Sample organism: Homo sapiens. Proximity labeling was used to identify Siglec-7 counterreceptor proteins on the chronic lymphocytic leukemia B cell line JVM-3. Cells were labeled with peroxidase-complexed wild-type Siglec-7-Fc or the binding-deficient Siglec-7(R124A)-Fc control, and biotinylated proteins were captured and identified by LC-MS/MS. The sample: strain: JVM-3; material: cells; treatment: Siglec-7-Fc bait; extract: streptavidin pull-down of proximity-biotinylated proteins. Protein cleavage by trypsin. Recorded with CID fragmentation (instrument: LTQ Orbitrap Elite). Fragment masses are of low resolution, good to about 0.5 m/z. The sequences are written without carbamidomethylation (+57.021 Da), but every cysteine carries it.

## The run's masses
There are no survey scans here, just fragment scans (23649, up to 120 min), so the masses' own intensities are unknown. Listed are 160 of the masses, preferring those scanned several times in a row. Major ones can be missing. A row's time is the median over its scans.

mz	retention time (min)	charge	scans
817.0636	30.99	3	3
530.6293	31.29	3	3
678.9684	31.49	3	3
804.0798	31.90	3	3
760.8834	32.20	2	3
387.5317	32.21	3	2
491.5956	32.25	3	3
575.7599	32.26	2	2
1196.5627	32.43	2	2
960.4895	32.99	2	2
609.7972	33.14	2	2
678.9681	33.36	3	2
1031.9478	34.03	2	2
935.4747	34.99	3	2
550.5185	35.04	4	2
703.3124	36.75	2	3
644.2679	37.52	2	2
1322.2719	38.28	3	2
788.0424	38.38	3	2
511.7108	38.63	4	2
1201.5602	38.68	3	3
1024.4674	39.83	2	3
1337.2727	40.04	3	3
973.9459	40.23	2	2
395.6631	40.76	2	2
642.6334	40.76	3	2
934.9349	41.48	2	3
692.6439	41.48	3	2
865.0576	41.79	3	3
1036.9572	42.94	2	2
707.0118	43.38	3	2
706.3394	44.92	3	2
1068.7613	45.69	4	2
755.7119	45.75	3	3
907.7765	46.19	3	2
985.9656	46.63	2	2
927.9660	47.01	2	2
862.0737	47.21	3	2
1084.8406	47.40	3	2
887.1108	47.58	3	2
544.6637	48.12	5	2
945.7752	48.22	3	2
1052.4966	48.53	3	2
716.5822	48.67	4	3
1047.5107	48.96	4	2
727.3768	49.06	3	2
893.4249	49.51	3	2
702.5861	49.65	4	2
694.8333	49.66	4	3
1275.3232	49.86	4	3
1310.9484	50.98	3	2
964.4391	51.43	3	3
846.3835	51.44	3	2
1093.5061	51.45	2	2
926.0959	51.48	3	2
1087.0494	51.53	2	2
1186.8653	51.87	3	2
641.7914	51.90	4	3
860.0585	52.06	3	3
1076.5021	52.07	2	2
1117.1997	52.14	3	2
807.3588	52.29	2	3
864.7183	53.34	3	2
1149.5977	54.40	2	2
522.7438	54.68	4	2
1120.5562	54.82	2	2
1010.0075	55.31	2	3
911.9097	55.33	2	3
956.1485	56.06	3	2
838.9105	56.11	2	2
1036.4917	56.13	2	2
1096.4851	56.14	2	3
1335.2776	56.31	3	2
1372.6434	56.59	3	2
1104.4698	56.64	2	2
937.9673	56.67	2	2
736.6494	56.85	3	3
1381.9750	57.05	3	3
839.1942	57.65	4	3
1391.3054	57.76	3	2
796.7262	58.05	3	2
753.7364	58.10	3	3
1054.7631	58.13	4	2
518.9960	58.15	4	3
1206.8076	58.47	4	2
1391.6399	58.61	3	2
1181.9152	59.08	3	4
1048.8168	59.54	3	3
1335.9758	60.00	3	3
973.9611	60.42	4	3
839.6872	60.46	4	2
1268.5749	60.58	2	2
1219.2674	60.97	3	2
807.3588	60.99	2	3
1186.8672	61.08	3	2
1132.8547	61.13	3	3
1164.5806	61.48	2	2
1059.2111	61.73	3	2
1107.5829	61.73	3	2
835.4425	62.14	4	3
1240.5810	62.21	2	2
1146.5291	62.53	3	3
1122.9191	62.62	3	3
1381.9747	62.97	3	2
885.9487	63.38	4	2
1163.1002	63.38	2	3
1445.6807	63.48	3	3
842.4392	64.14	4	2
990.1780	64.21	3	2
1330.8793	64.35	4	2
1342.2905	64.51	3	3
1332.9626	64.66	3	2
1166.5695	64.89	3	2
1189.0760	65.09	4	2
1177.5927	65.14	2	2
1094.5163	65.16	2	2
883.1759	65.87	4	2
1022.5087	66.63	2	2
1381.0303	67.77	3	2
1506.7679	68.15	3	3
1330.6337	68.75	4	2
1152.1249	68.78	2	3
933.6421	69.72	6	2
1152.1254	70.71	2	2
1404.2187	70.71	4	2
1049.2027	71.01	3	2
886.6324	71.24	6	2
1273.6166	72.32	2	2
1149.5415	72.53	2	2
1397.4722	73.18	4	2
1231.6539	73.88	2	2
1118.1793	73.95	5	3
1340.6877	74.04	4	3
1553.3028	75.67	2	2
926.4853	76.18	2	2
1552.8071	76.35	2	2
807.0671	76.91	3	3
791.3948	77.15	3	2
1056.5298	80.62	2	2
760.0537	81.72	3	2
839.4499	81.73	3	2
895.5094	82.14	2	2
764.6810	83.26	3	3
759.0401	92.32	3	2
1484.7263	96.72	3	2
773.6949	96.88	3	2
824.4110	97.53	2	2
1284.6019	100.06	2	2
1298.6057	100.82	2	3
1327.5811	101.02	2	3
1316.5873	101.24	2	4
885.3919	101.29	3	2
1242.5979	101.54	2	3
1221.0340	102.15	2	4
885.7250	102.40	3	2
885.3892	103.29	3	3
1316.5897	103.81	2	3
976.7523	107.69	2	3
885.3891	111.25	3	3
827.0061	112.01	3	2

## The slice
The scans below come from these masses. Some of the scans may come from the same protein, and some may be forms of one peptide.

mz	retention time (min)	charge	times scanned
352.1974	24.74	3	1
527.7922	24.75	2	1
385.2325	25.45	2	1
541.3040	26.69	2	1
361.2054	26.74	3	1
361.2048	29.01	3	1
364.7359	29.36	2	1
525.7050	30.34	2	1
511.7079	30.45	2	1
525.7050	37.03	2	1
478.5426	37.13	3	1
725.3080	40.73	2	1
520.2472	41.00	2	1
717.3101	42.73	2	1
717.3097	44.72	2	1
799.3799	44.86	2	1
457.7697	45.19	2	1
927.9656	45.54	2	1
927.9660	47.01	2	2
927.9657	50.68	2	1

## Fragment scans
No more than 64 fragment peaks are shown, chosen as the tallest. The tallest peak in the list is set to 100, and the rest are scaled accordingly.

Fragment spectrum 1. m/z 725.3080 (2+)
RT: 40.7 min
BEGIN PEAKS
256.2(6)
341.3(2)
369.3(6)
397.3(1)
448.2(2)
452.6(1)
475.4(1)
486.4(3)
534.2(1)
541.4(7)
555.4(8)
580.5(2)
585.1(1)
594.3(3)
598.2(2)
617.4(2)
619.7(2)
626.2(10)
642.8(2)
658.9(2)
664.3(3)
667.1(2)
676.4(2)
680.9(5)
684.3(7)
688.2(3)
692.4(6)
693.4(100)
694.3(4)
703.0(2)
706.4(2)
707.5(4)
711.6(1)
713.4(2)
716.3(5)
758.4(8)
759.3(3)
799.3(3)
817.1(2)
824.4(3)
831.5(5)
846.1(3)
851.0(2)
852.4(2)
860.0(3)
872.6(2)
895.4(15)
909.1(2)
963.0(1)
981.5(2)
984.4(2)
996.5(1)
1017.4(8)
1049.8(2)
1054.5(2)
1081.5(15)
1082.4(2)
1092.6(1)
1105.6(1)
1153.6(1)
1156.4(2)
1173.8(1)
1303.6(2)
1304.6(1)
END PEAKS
Ion assignments: y5 = 598.2; y6 = 758.4; y7 = 895.4; y8 = 1081.5; y10 2+ = 626.2; b3 = 256.2; b4 = 369.3; b5 = 555.4; b6 = 692.4; b7 = 852.4; b9 = 996.5; b11 = 1303.6; a7 = 824.4; precursor-H2O 2+ = 716.3; y6 13C = 759.3; y8 13C = 1082.4; b11 13C = 1304.6
Peptide matches:
#1 [Formyl]-AVGIWHCGSCM[Oxidation]K (85%)
Source protein: Large ribosomal subunit protein eL43 (RPL37A, P61513)

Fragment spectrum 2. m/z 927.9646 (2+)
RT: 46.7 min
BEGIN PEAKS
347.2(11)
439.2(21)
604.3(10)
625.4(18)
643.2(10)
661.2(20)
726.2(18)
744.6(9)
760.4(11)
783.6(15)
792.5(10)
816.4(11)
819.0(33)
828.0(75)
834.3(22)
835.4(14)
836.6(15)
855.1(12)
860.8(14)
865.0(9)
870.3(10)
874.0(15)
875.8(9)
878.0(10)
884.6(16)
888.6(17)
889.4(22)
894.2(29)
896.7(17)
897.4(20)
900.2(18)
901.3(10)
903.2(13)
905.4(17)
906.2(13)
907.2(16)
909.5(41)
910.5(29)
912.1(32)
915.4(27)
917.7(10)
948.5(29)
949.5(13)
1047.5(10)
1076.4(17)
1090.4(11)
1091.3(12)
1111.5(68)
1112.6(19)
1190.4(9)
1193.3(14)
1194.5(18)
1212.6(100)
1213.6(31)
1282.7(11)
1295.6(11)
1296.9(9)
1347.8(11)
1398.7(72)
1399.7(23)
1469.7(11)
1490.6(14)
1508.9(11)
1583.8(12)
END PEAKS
Ion assignments: y3 = 347.2; y6 = 604.3; y8 = 834.3; y9 = 948.5; y10 = 1111.5; y11 = 1212.6; y12 = 1398.7; y13 = 1469.7; y15 = 1583.8; y15 2+ = 792.5; y16 2+ = 828.0; b7 = 643.2; y8-H2O = 816.4; y11-H2O = 1194.5; y16-H2O 2+ = 819.0; b6-H2O = 439.2; b9-H2O = 889.4; b15-H2O = 1490.6; y8 13C = 835.4; y9 13C = 949.5; y10 13C = 1112.6; y11 13C = 1213.6; y12 13C = 1399.7
Peptide matches:
#1 TVAGGAWTYNTT[Formyl]SAVTVK (40%)
#2 TVAGGAWTYNT[Formyl]TSAVTVK (40%)
#3 TVAGGAWTYNTTS[Formyl]AVTVK (5%)
The doubt is over which residue is modified.
Source protein: Large ribosomal subunit protein eL43 (RPL37A, P61513)

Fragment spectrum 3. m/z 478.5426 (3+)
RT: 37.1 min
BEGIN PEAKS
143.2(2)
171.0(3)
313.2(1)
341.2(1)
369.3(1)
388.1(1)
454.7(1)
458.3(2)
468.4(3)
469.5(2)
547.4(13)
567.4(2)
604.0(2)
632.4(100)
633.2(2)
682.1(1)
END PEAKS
Ion assignments: y8 2+ = 547.4; y10 2+ = 632.4; b2 = 171.0
Peptide matches:
#1 AVGIWHCGS[Formyl]CMK (35%)
Source protein: Large ribosomal subunit protein eL43 (RPL37A, P61513), if the peptide is right

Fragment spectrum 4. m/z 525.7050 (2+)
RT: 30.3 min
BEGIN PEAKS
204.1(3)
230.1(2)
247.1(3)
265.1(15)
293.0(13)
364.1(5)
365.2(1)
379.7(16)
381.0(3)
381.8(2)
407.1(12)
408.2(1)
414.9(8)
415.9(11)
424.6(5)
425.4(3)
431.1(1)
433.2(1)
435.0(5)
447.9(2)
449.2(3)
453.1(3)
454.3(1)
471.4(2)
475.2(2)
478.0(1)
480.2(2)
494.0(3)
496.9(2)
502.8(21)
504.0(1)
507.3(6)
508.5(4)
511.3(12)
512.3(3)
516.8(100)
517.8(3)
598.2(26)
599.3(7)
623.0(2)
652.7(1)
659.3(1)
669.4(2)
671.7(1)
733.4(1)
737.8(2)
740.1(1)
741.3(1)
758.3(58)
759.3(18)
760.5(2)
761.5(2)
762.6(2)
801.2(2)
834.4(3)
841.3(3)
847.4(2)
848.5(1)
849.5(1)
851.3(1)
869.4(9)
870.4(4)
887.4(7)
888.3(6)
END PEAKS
Ion assignments: y2 = 204.1; y3 = 364.1; y4 = 511.3; y5 = 598.2; y6 = 758.3; y6 2+ = 379.7; y7 = 887.4; b2 = 293.0; b3 = 453.1; y7-H2O = 869.4; b3-H2O = 435.0; a2 = 265.1; precursor-H2O 2+ = 516.8; y3 13C = 365.2; y4 13C = 512.3; y5 13C = 599.3; y6 13C = 759.3
Peptide matches:
#1 YT[Formyl]CSFCGK (85%)
Source protein: Large ribosomal subunit protein eL43 (RPL37A, P61513) (or a close relative)

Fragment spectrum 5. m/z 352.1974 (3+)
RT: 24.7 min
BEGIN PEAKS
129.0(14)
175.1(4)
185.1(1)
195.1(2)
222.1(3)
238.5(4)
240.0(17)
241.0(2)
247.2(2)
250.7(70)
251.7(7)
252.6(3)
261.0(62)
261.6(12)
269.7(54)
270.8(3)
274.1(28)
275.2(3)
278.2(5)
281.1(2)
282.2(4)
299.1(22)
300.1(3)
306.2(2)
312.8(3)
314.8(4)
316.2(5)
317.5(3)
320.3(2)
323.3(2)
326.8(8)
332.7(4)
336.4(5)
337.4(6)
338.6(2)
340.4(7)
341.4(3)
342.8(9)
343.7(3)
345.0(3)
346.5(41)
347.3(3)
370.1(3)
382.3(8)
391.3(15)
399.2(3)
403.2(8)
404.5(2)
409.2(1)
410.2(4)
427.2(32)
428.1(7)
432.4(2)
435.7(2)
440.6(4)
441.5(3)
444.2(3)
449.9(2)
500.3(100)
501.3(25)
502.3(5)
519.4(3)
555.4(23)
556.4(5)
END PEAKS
Ion assignments: y1 = 175.1; y2 = 274.1; y3 = 403.2; y4 = 500.3; y4 2+ = 250.7; y7 2+ = 435.7; b2 = 299.1; b3 = 427.2; b4 = 555.4; b5 2+ = 326.8; b6 2+ = 391.3; b2-H2O = 281.1; precursor-H2O 3+ = 346.5; b3 13C = 428.1; y4 13C = 501.3; b4 13C = 556.4
Peptide matches:
#1 [Formyl]-RNQKPEVR (85%)
Source protein: Large ribosomal subunit protein eL24 (RPL24, P83731)

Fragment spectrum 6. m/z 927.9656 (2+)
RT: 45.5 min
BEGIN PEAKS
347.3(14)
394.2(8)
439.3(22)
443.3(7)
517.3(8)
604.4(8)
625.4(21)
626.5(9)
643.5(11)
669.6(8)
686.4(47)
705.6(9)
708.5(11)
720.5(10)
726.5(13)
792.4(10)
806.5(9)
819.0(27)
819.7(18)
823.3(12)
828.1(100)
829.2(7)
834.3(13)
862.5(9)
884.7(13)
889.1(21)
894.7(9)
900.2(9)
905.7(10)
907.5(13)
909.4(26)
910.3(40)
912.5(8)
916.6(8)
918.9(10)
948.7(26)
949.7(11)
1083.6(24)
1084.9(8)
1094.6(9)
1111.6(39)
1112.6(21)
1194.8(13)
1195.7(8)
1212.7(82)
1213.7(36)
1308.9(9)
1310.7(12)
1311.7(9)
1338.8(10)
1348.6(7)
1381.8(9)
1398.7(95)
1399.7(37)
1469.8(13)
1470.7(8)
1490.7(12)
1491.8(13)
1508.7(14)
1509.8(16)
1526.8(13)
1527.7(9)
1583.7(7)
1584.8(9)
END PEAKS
Ion assignments: y3 = 347.3; y5 = 517.3; y6 = 604.4; y7 = 705.6; y9 = 948.7; y10 = 1111.6; y11 = 1212.7; y12 = 1398.7; y13 = 1469.8; y14 = 1526.8; y15 = 1583.7; y15 2+ = 792.4; y16 2+ = 828.1; b7 = 643.5; b9 = 907.5; b15 = 1508.7; y10-NH3 = 1094.6; y14-NH3 = 1509.8; b6-H2O = 439.3; b7-H2O = 625.4; b15-H2O = 1490.7; b15-NH3 = 1491.8; a13 = 1310.7; b8-H2O or y13-H2O 2+ = 726.5; precursor-H2O 2+ = 918.9; b7-H2O 13C = 626.5; y9 13C = 949.7; y10 13C = 1112.6; y11 13C = 1213.7; y12 13C = 1399.7; y13 13C = 1470.7; y14 13C = 1527.7
Peptide matches:
#1 TVAGGAWTYNT[Formyl]TSAVTVK (65%)
#2 TVAGGAWTYNTT[Formyl]SAVTVK (15%)
#3 TVAGGAWTYNTTS[Formyl]AVTVK (5%)
The doubt is over which residue is modified.
Source protein: Large ribosomal subunit protein eL43 (RPL37A, P61513)

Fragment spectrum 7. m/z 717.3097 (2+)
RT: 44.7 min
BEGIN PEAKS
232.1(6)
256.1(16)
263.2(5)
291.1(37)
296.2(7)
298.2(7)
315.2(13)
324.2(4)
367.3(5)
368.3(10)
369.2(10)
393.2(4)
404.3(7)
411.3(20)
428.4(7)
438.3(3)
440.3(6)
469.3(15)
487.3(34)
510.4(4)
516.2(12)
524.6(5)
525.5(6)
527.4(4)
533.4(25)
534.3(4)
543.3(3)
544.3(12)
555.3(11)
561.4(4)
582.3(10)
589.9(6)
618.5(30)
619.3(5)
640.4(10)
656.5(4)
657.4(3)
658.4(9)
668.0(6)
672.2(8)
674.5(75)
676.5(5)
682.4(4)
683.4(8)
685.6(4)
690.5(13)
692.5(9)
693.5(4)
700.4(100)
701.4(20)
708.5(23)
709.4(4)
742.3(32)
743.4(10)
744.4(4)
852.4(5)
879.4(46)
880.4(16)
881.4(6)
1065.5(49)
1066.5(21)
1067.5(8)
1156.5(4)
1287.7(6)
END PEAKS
Compared with scan 1, the neutral mass is about 16.00 Da lighter. Shared peaks include scan 1's b3, b4, b5, b6 and b7. Shifted by that mass: scan 1's b11 to 1287.7, y5 to 582.3, y6 to 742.3, y7 to 879.4, y8 to 1065.5.
Ion assignments: y3 = 438.3; y5 = 582.3; y6 = 742.3; y7 = 879.4; y7 2+ = 440.3; y8 = 1065.5; y8 2+ = 533.4; y9 2+ = 589.9; y10 2+ = 618.5; y11 2+ = 668.0; b3 = 256.1; b4 = 369.2; b5 = 555.3; b6 = 692.5; b7 = 852.4; b10 = 1156.5; b11 = 1287.7; b6-H2O = 674.5; a5 = 527.4; precursor-H2O 2+ = 708.5; b6 13C = 693.5; y6 13C = 743.4; y7 13C = 880.4; y8 13C = 1066.5
Peptide matches:
#1 [Formyl]-AVGIWHCGSCMK (85%)
Source protein: Large ribosomal subunit protein eL43 (RPL37A, P61513)

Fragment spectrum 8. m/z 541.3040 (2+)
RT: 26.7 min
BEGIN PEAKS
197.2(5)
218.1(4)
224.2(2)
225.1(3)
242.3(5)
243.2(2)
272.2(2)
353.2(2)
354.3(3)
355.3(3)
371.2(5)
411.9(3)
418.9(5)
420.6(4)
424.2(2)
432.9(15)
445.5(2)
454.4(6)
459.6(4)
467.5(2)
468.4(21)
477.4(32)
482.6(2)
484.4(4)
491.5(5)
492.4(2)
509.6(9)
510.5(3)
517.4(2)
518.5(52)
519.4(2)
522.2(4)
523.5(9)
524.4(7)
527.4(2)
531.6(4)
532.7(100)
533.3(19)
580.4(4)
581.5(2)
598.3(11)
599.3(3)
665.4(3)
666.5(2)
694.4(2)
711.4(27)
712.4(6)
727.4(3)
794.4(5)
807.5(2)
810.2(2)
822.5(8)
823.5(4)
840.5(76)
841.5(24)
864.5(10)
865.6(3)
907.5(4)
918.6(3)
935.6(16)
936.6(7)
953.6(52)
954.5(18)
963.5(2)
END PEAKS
Ion assignments: y2 = 218.1; y3 = 355.3; y5 = 598.3; y6 = 711.4; y7 = 840.5; y8 = 953.6; y8 2+ = 477.4; b2 = 242.3; b3 = 371.2; b4 = 484.4; b6 = 727.4; b7 = 864.5; b7 2+ = 432.9; b8 = 935.6; y5-H2O = 580.4; y6-NH3 = 694.4; y7-H2O = 822.5; b2-NH3 = 225.1; b3-H2O = 353.2; b3-NH3 = 354.3; b8-NH3 = 918.6; a8 = 907.5; b8 2+ or y8-H2O 2+ = 468.4; precursor-H2O 2+ = 532.7; y5-H2O 13C = 581.5; y6 13C = 712.4; y7 13C = 841.5; b7 13C = 865.6; y8 13C = 954.5
Peptide matches:
#1 KIEIS[Formyl]QHAK (90%)
Source protein: Large ribosomal subunit protein eL43 (RPL37A, P61513)

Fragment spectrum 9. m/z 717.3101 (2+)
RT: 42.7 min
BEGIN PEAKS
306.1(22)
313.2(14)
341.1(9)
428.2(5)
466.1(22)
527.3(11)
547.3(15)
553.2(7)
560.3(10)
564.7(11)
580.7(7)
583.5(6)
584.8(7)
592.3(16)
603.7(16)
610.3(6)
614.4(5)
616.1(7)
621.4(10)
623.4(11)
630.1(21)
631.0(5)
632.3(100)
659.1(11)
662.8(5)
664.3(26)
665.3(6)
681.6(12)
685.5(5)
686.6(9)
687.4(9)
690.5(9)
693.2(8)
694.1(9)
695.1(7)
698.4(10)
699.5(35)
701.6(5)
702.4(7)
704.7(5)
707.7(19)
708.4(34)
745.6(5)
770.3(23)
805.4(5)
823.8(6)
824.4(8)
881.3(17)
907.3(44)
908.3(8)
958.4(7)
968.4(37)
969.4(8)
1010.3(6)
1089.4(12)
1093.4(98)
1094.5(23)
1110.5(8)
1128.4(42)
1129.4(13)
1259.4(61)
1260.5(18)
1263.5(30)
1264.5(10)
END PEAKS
Ion assignments: nothing assigned
Peptide matches: unassigned

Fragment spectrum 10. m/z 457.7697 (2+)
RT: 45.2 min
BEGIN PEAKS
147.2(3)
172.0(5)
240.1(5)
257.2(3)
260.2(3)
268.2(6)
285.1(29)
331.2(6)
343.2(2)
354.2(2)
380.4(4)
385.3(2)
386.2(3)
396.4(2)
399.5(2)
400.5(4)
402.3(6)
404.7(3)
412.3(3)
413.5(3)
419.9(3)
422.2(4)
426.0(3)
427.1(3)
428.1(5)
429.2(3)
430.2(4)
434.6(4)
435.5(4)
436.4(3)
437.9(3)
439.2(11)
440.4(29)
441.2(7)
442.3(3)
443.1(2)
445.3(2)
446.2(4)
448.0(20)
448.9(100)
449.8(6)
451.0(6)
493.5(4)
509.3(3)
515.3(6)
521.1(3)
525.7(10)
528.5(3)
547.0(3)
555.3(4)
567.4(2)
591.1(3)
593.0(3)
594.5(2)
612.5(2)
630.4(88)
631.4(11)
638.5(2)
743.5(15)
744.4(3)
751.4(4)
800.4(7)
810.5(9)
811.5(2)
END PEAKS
Ion assignments: y1 = 147.2; y2 = 260.2; y3 = 331.2; y4 = 402.3; y5 = 515.3; y6 = 630.4; y7 = 743.5; y8 = 800.4; b2 = 172.0; b3 = 285.1; b3-NH3 = 268.2; b8-NH3 = 751.4; a3 = 257.2; precursor-H2O 2+ = 448.9; y6 13C = 631.4; y7 13C = 744.4
Peptide matches:
#1 NGLS[Formyl]LAALK (90%)
Source protein: Histone H1.5 (H1-5, P16401)

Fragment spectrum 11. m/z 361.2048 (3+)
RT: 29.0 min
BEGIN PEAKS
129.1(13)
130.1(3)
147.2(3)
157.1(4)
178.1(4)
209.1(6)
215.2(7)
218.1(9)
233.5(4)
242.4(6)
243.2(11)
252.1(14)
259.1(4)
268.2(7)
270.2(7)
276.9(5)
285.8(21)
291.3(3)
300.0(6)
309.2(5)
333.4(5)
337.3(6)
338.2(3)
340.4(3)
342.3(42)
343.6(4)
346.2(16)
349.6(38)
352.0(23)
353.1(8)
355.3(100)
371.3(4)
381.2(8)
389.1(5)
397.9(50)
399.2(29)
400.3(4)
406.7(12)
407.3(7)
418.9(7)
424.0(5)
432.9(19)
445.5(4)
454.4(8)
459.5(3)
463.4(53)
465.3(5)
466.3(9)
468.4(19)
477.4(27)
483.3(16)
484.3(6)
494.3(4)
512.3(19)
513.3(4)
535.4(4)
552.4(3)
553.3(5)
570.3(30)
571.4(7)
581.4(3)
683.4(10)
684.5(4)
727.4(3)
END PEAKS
Same neutral mass as scan 8, in a different charge state, but 2 min later. A modification may sit on another residue here, which would move the fragments between the two sites. Recurring here: that scan's b6, b7 2+ and y2.
Ion assignments: y1 = 147.2; y2 = 218.1; y4 = 483.3; y5 = 570.3; y5 2+ = 285.8; y6 = 683.4; y6 2+ = 342.3; y7 2+ = 406.7; y8 2+ = 463.4; b1 = 157.1; b2 = 270.2; b3 = 399.2; b4 = 512.3; b6 = 727.4; b7 2+ = 432.9; b8 2+ = 468.4; y3-H2O = 337.3; y4-NH3 = 466.3; y7-H2O 2+ = 397.9; y8-H2O 2+ = 454.4; b2-H2O = 252.1; b3-H2O = 381.2; b4-H2O = 494.3; a3 = 371.3; a1 or y1-H2O = 129.1; b3 13C = 400.3; y4 13C = 484.3; b4 13C = 513.3; y5 13C = 571.4; y6 13C = 684.5
Peptide matches:
#1 [Formyl]-KIEISQHAK (90%)
Source protein: Large ribosomal subunit protein eL43 (RPL37A, P61513)

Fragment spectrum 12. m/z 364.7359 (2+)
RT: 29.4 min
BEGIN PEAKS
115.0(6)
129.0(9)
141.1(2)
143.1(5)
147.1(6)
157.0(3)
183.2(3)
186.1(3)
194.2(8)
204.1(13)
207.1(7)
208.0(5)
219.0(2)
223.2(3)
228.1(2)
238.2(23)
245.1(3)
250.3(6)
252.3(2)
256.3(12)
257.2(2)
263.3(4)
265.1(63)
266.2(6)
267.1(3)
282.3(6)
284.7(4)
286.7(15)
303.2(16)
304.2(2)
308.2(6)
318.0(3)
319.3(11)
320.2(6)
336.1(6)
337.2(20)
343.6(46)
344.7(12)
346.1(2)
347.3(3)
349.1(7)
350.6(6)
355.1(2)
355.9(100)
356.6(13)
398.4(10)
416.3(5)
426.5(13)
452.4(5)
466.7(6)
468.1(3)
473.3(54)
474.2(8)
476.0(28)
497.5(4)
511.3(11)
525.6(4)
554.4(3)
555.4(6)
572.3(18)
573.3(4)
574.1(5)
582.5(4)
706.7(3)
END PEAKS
Ion assignments: y1 = 147.1; y2 = 204.1; y3 = 303.2; y4 = 416.3; y5 = 473.3; y6 = 572.3; y6 2+ = 286.7; b1 = 157.0; b2 = 256.3; b4 = 426.5; b6 = 582.5; y6-NH3 = 555.4; b2-H2O = 238.2; a1 or y1-H2O = 129.0; precursor-H2O 2+ = 355.9; precursor-NH3 2+ = 356.6; y5 13C = 474.2; y6 13C = 573.3
Peptide matches:
#1 [Formyl]-KVGIVGK (85%)
Source protein: Large ribosomal subunit protein eL43 (RPL37A, P61513)

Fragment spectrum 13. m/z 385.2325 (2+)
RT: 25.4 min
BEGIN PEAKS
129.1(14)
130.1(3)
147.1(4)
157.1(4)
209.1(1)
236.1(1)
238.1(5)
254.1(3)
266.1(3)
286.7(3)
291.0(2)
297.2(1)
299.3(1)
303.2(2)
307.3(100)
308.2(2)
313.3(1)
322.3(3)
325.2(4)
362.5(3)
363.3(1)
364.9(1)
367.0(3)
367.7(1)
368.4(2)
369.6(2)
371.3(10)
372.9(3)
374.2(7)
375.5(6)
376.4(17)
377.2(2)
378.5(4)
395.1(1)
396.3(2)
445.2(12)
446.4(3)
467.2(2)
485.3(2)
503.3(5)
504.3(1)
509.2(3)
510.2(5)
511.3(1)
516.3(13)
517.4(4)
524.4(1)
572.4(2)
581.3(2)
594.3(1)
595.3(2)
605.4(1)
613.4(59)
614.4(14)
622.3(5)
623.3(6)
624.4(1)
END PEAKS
Ion assignments: y1 = 147.1; y4 = 374.2; y5 = 445.2; y6 = 516.3; y7 = 613.4; y7 2+ = 307.3; b1 = 157.1; b2 = 254.1; b3 = 325.2; b5 = 467.2; b7 = 623.3; a1 or y1-H2O = 129.1; precursor-H2O 2+ = 376.4; y5 13C = 446.4; y6 13C = 517.4; y7 13C = 614.4; b7 13C = 624.4
Peptide matches:
#1 [Formyl]-KPAAAGVK (90%)
Source protein: Histone H1.5 (H1-5, P16401)

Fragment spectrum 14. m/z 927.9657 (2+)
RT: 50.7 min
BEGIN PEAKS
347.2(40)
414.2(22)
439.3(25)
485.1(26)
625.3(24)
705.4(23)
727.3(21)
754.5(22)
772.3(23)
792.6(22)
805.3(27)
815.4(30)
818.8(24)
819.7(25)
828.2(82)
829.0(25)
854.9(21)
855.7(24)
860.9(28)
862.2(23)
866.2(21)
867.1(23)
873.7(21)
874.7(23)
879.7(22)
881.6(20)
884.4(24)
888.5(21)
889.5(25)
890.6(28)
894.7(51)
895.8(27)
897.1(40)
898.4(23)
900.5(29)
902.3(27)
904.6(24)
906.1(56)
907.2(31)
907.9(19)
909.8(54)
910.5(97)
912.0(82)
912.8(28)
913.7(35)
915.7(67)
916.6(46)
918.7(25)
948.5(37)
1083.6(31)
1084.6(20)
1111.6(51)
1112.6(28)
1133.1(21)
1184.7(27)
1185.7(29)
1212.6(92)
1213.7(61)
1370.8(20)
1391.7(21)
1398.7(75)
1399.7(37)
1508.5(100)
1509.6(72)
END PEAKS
Ion assignments: y3 = 347.2; y7 = 705.4; y9 = 948.5; y10 = 1111.6; y11 = 1212.6; y12 = 1398.7; y15 2+ = 792.6; y16 2+ = 828.2; b15 = 1508.5; b6-H2O = 439.3; b7-H2O = 625.3; b14-H2O = 1391.7; precursor-H2O 2+ = 918.7; y10 13C = 1112.6; y11 13C = 1213.7; y12 13C = 1399.7; b15 13C = 1509.6
Peptide matches:
#1 TVAGGAWTYNT[Formyl]TSAVTVK (30%)
#2 TVAGGAWTYNTTS[Formyl]AVTVK (5%)
The doubt is over which residue is modified.
Source protein: Large ribosomal subunit protein eL43 (RPL37A, P61513), if the peptide is right

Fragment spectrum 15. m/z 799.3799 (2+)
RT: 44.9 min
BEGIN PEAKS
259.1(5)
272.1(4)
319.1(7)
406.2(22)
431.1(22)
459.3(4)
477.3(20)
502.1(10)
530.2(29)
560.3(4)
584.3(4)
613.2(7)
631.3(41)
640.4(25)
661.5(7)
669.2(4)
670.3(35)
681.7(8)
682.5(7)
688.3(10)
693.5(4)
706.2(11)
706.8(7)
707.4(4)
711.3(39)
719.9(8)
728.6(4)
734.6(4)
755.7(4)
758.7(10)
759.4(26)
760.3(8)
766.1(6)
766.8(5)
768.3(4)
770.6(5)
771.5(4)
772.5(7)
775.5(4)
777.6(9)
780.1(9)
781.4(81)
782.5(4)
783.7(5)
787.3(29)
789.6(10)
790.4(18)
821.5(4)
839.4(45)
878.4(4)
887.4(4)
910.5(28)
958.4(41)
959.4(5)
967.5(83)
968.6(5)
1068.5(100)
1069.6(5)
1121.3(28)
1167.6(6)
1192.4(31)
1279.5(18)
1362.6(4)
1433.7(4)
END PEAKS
Ion assignments: y3 = 319.1; y4 = 406.2; y5 = 477.3; y6 = 640.4; y7 = 711.3; y8 = 839.4; y9 = 910.5; y10 = 967.5; y11 = 1068.5; y12 = 1167.6; y12 2+ = 584.3; y15 2+ = 719.9; b2 = 259.1; b4 = 431.1; b5 = 530.2; b6 = 631.3; b7 = 688.3; b8 = 759.4; b9 = 887.4; b10 = 958.4; b12 = 1192.4; b13 = 1279.5; y5-H2O = 459.3; y7-H2O = 693.5; y8-H2O = 821.5; b6-H2O = 613.2; b14-H2O = 1362.6; b15-H2O = 1433.7; a5 = 502.1; b7-H2O or y14 2+ = 670.3; precursor-H2O 2+ = 790.4; b8 13C = 760.3; b10 13C = 959.4; y10 13C = 968.6; y11 13C = 1069.6
Peptide matches:
#1 [Formyl]-MVGDVTGAQAYASTAK (90%)
Source protein: Interferon-induced transmembrane protein 2 (IFITM2, Q01629) (or a close relative)

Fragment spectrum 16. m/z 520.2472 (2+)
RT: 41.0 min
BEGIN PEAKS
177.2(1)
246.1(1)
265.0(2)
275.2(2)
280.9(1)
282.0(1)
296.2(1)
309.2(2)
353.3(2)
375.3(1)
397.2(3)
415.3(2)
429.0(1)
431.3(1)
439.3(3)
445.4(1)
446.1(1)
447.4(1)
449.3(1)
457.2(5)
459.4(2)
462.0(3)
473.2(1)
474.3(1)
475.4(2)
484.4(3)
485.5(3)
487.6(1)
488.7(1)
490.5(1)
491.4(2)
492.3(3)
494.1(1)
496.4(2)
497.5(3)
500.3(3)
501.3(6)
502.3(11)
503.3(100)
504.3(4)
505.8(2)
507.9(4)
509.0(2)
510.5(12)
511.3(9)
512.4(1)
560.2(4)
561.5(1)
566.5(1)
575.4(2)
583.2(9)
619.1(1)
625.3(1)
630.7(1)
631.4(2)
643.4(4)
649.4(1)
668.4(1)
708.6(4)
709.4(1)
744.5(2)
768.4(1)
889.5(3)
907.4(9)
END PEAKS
Ion assignments: y3 = 397.2; y4 = 583.2; b6 = 457.2; b7 = 643.4; b9 = 907.4; b6-H2O = 439.3; b9-H2O = 889.5
Peptide matches:
#1 TVAGGAWTYN (80%)
Source protein: Large ribosomal subunit protein eL43 (RPL37A, P61513), if the peptide is right

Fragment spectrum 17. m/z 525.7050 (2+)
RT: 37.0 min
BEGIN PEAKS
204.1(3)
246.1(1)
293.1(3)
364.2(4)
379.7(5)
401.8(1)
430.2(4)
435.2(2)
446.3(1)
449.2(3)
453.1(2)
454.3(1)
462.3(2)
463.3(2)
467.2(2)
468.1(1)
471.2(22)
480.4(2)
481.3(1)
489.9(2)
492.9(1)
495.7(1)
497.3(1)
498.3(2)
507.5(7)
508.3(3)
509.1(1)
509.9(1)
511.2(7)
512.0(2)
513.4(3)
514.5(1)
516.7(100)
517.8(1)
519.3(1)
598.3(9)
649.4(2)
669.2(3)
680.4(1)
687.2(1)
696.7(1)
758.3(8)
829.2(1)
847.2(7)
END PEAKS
Same precursor as scan 4, but 7 min later. A modification may sit on another residue here, which would move the fragments between the two sites. Recurring here: scan 4's b2, b3, y2, y3, y4, y5, y6 and y6 2+.
Ion assignments: y2 = 204.1; y3 = 364.2; y4 = 511.2; y5 = 598.3; y6 = 758.3; y6 2+ = 379.7; y7 2+ = 430.2; b2 = 293.1; b3 = 453.1; b6 = 847.2; b3-H2O = 435.2; b5-H2O = 669.2; precursor-H2O 2+ = 516.7; y4 13C = 512.0
Peptide matches:
#1 [Formyl]-YTCSFCGK (85%)
Source protein: Large ribosomal subunit protein eL43 (RPL37A, P61513) (or a close relative)

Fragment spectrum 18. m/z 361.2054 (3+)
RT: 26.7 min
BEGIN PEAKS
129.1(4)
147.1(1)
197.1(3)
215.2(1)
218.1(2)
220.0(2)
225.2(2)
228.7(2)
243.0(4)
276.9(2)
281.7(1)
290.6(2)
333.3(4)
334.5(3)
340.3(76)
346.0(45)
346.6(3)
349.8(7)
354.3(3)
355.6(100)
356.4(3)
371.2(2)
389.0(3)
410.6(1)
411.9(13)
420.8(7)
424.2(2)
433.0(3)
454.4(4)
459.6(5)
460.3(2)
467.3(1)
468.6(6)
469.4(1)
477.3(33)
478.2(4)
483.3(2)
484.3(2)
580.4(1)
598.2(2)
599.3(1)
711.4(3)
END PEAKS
Same neutral mass as scan 8, in a different charge state and at about the same time. Shared peaks include that scan's b3, b4, b7 2+, y2, y5, y6 and y8 2+.
Ion assignments: y2 = 218.1; y5 = 598.2; y6 = 711.4; y7 2+ = 420.8; y8 2+ = 477.3; b3 = 371.2; b4 = 484.3; b7 2+ = 433.0; y1-H2O = 129.1; y7-H2O 2+ = 411.9
Peptide matches:
#1 KIEIS[Formyl]QHAK (90%)
Source protein: Large ribosomal subunit protein eL43 (RPL37A, P61513)

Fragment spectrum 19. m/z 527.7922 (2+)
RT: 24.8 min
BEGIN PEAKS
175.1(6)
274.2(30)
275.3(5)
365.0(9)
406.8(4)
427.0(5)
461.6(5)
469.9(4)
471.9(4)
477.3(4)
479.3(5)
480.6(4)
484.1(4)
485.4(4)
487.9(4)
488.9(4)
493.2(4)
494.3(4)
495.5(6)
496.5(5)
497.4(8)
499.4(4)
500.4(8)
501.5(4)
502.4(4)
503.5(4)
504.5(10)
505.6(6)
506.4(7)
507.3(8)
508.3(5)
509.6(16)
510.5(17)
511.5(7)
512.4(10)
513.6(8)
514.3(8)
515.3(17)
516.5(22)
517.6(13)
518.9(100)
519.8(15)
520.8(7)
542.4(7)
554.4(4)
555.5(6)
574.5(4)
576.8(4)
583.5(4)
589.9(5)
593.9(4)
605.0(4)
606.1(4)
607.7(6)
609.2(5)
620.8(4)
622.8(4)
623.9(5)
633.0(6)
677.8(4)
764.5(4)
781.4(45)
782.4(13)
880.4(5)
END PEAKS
Same neutral mass as scan 5, at another charge and at about the same time. Shared peaks include scan 5's y1, y2 and y4.
Ion assignments: y1 = 175.1; y2 = 274.2; y4 = 500.4; b6 = 781.4; b7 = 880.4; precursor-H2O 2+ = 518.9; b6 13C = 782.4
Peptide matches:
#1 [Formyl]-RNQKPEVR (60%)
Source protein: Large ribosomal subunit protein eL24 (RPL24, P83731), if the peptide is right

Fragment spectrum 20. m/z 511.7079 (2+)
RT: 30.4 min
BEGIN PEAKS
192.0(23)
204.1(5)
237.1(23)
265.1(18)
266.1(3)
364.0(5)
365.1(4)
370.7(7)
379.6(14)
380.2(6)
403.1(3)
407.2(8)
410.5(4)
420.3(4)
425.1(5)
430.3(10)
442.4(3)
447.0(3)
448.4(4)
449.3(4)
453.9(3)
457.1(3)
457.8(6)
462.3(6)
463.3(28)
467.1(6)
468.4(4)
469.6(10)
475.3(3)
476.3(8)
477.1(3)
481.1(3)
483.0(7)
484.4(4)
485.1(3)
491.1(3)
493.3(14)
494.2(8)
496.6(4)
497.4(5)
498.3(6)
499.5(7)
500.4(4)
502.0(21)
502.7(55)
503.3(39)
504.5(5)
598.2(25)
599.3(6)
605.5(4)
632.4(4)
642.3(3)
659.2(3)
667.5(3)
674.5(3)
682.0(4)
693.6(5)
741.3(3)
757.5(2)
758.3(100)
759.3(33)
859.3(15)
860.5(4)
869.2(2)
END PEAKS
Against scan 4, the neutral mass is about 27.99 Da lighter. Shared peaks include scan 4's y2, y5, y6 and y6 2+. Moved by the same mass: that scan's b2 to 265.1, b3 to 425.1, y7 to 859.3.
Ion assignments: y2 = 204.1; y5 = 598.2; y6 = 758.3; y6 2+ = 379.6; y7 = 859.3; y7 2+ = 430.3; b2 = 265.1; b3 = 425.1; b5 = 659.2; y4-H2O = 493.3; y6-NH3 = 741.3; b3-H2O = 407.2; a2 = 237.1; precursor-H2O 2+ = 502.7; y5 13C = 599.3; y6 13C = 759.3; y7 13C = 860.5
Peptide matches:
#1 YTCSFCGK (98%)
Source protein: Large ribosomal subunit protein eL43 (RPL37A, P61513) (or a close relative)

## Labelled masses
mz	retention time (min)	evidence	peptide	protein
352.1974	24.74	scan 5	[Formyl]-RNQKPEVR	RPL24
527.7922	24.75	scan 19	[Formyl]-RNQKPEVR (uncertain)	RPL24, if the peptide is right
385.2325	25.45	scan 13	[Formyl]-KPAAAGVK	H1-5
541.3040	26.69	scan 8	KIEIS[Formyl]QHAK	RPL37A
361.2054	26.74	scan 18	KIEIS[Formyl]QHAK	RPL37A
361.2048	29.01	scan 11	[Formyl]-KIEISQHAK	RPL37A
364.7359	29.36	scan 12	[Formyl]-KVGIVGK	RPL37A
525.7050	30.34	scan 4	YT[Formyl]CSFCGK	RPL37A (or a close relative)
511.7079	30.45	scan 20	YTCSFCGK	RPL37A (or a close relative)
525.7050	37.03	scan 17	[Formyl]-YTCSFCGK	RPL37A (or a close relative)
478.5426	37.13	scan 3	AVGIWHCGS[Formyl]CMK (only a guess)	RPL37A, if the peptide is right
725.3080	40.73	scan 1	[Formyl]-AVGIWHCGSCM[Oxidation]K	RPL37A
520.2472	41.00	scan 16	TVAGGAWTYN (uncertain)	RPL37A, if the peptide is right
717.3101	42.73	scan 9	unlabelled	-
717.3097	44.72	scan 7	[Formyl]-AVGIWHCGSCMK	RPL37A
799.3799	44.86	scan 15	[Formyl]-MVGDVTGAQAYASTAK	IFITM2 (or a close relative)
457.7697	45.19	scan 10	NGLS[Formyl]LAALK	H1-5
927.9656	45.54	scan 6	TVAGGAWTYNT[Formyl]TSAVTVK (site uncertain)	RPL37A
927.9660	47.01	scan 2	TVAGGAWTYNTT[Formyl]SAVTVK (site uncertain)	RPL37A
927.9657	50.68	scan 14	TVAGGAWTYNT[Formyl]TSAVTVK (only a guess)	RPL37A, if the peptide is right

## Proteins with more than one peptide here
- Scans 1, 2, 4, 6, 7, 8, 11, 12, 17, 18 and 20: 5 peptides of Large ribosomal subunit protein eL43 (RPL37A, P61513). These scans cover residues 7-13, 28-44 and 51-80 of its 92 residues. 1 of the peptides could also come from a close relative. Scans 3, 14 and 16 may belong here too.
- Scans 10 and 13: 2 peptides of Histone H1.5 (H1-5, P16401). These scans cover residues 58-66 and 161-168 of its 226 residues.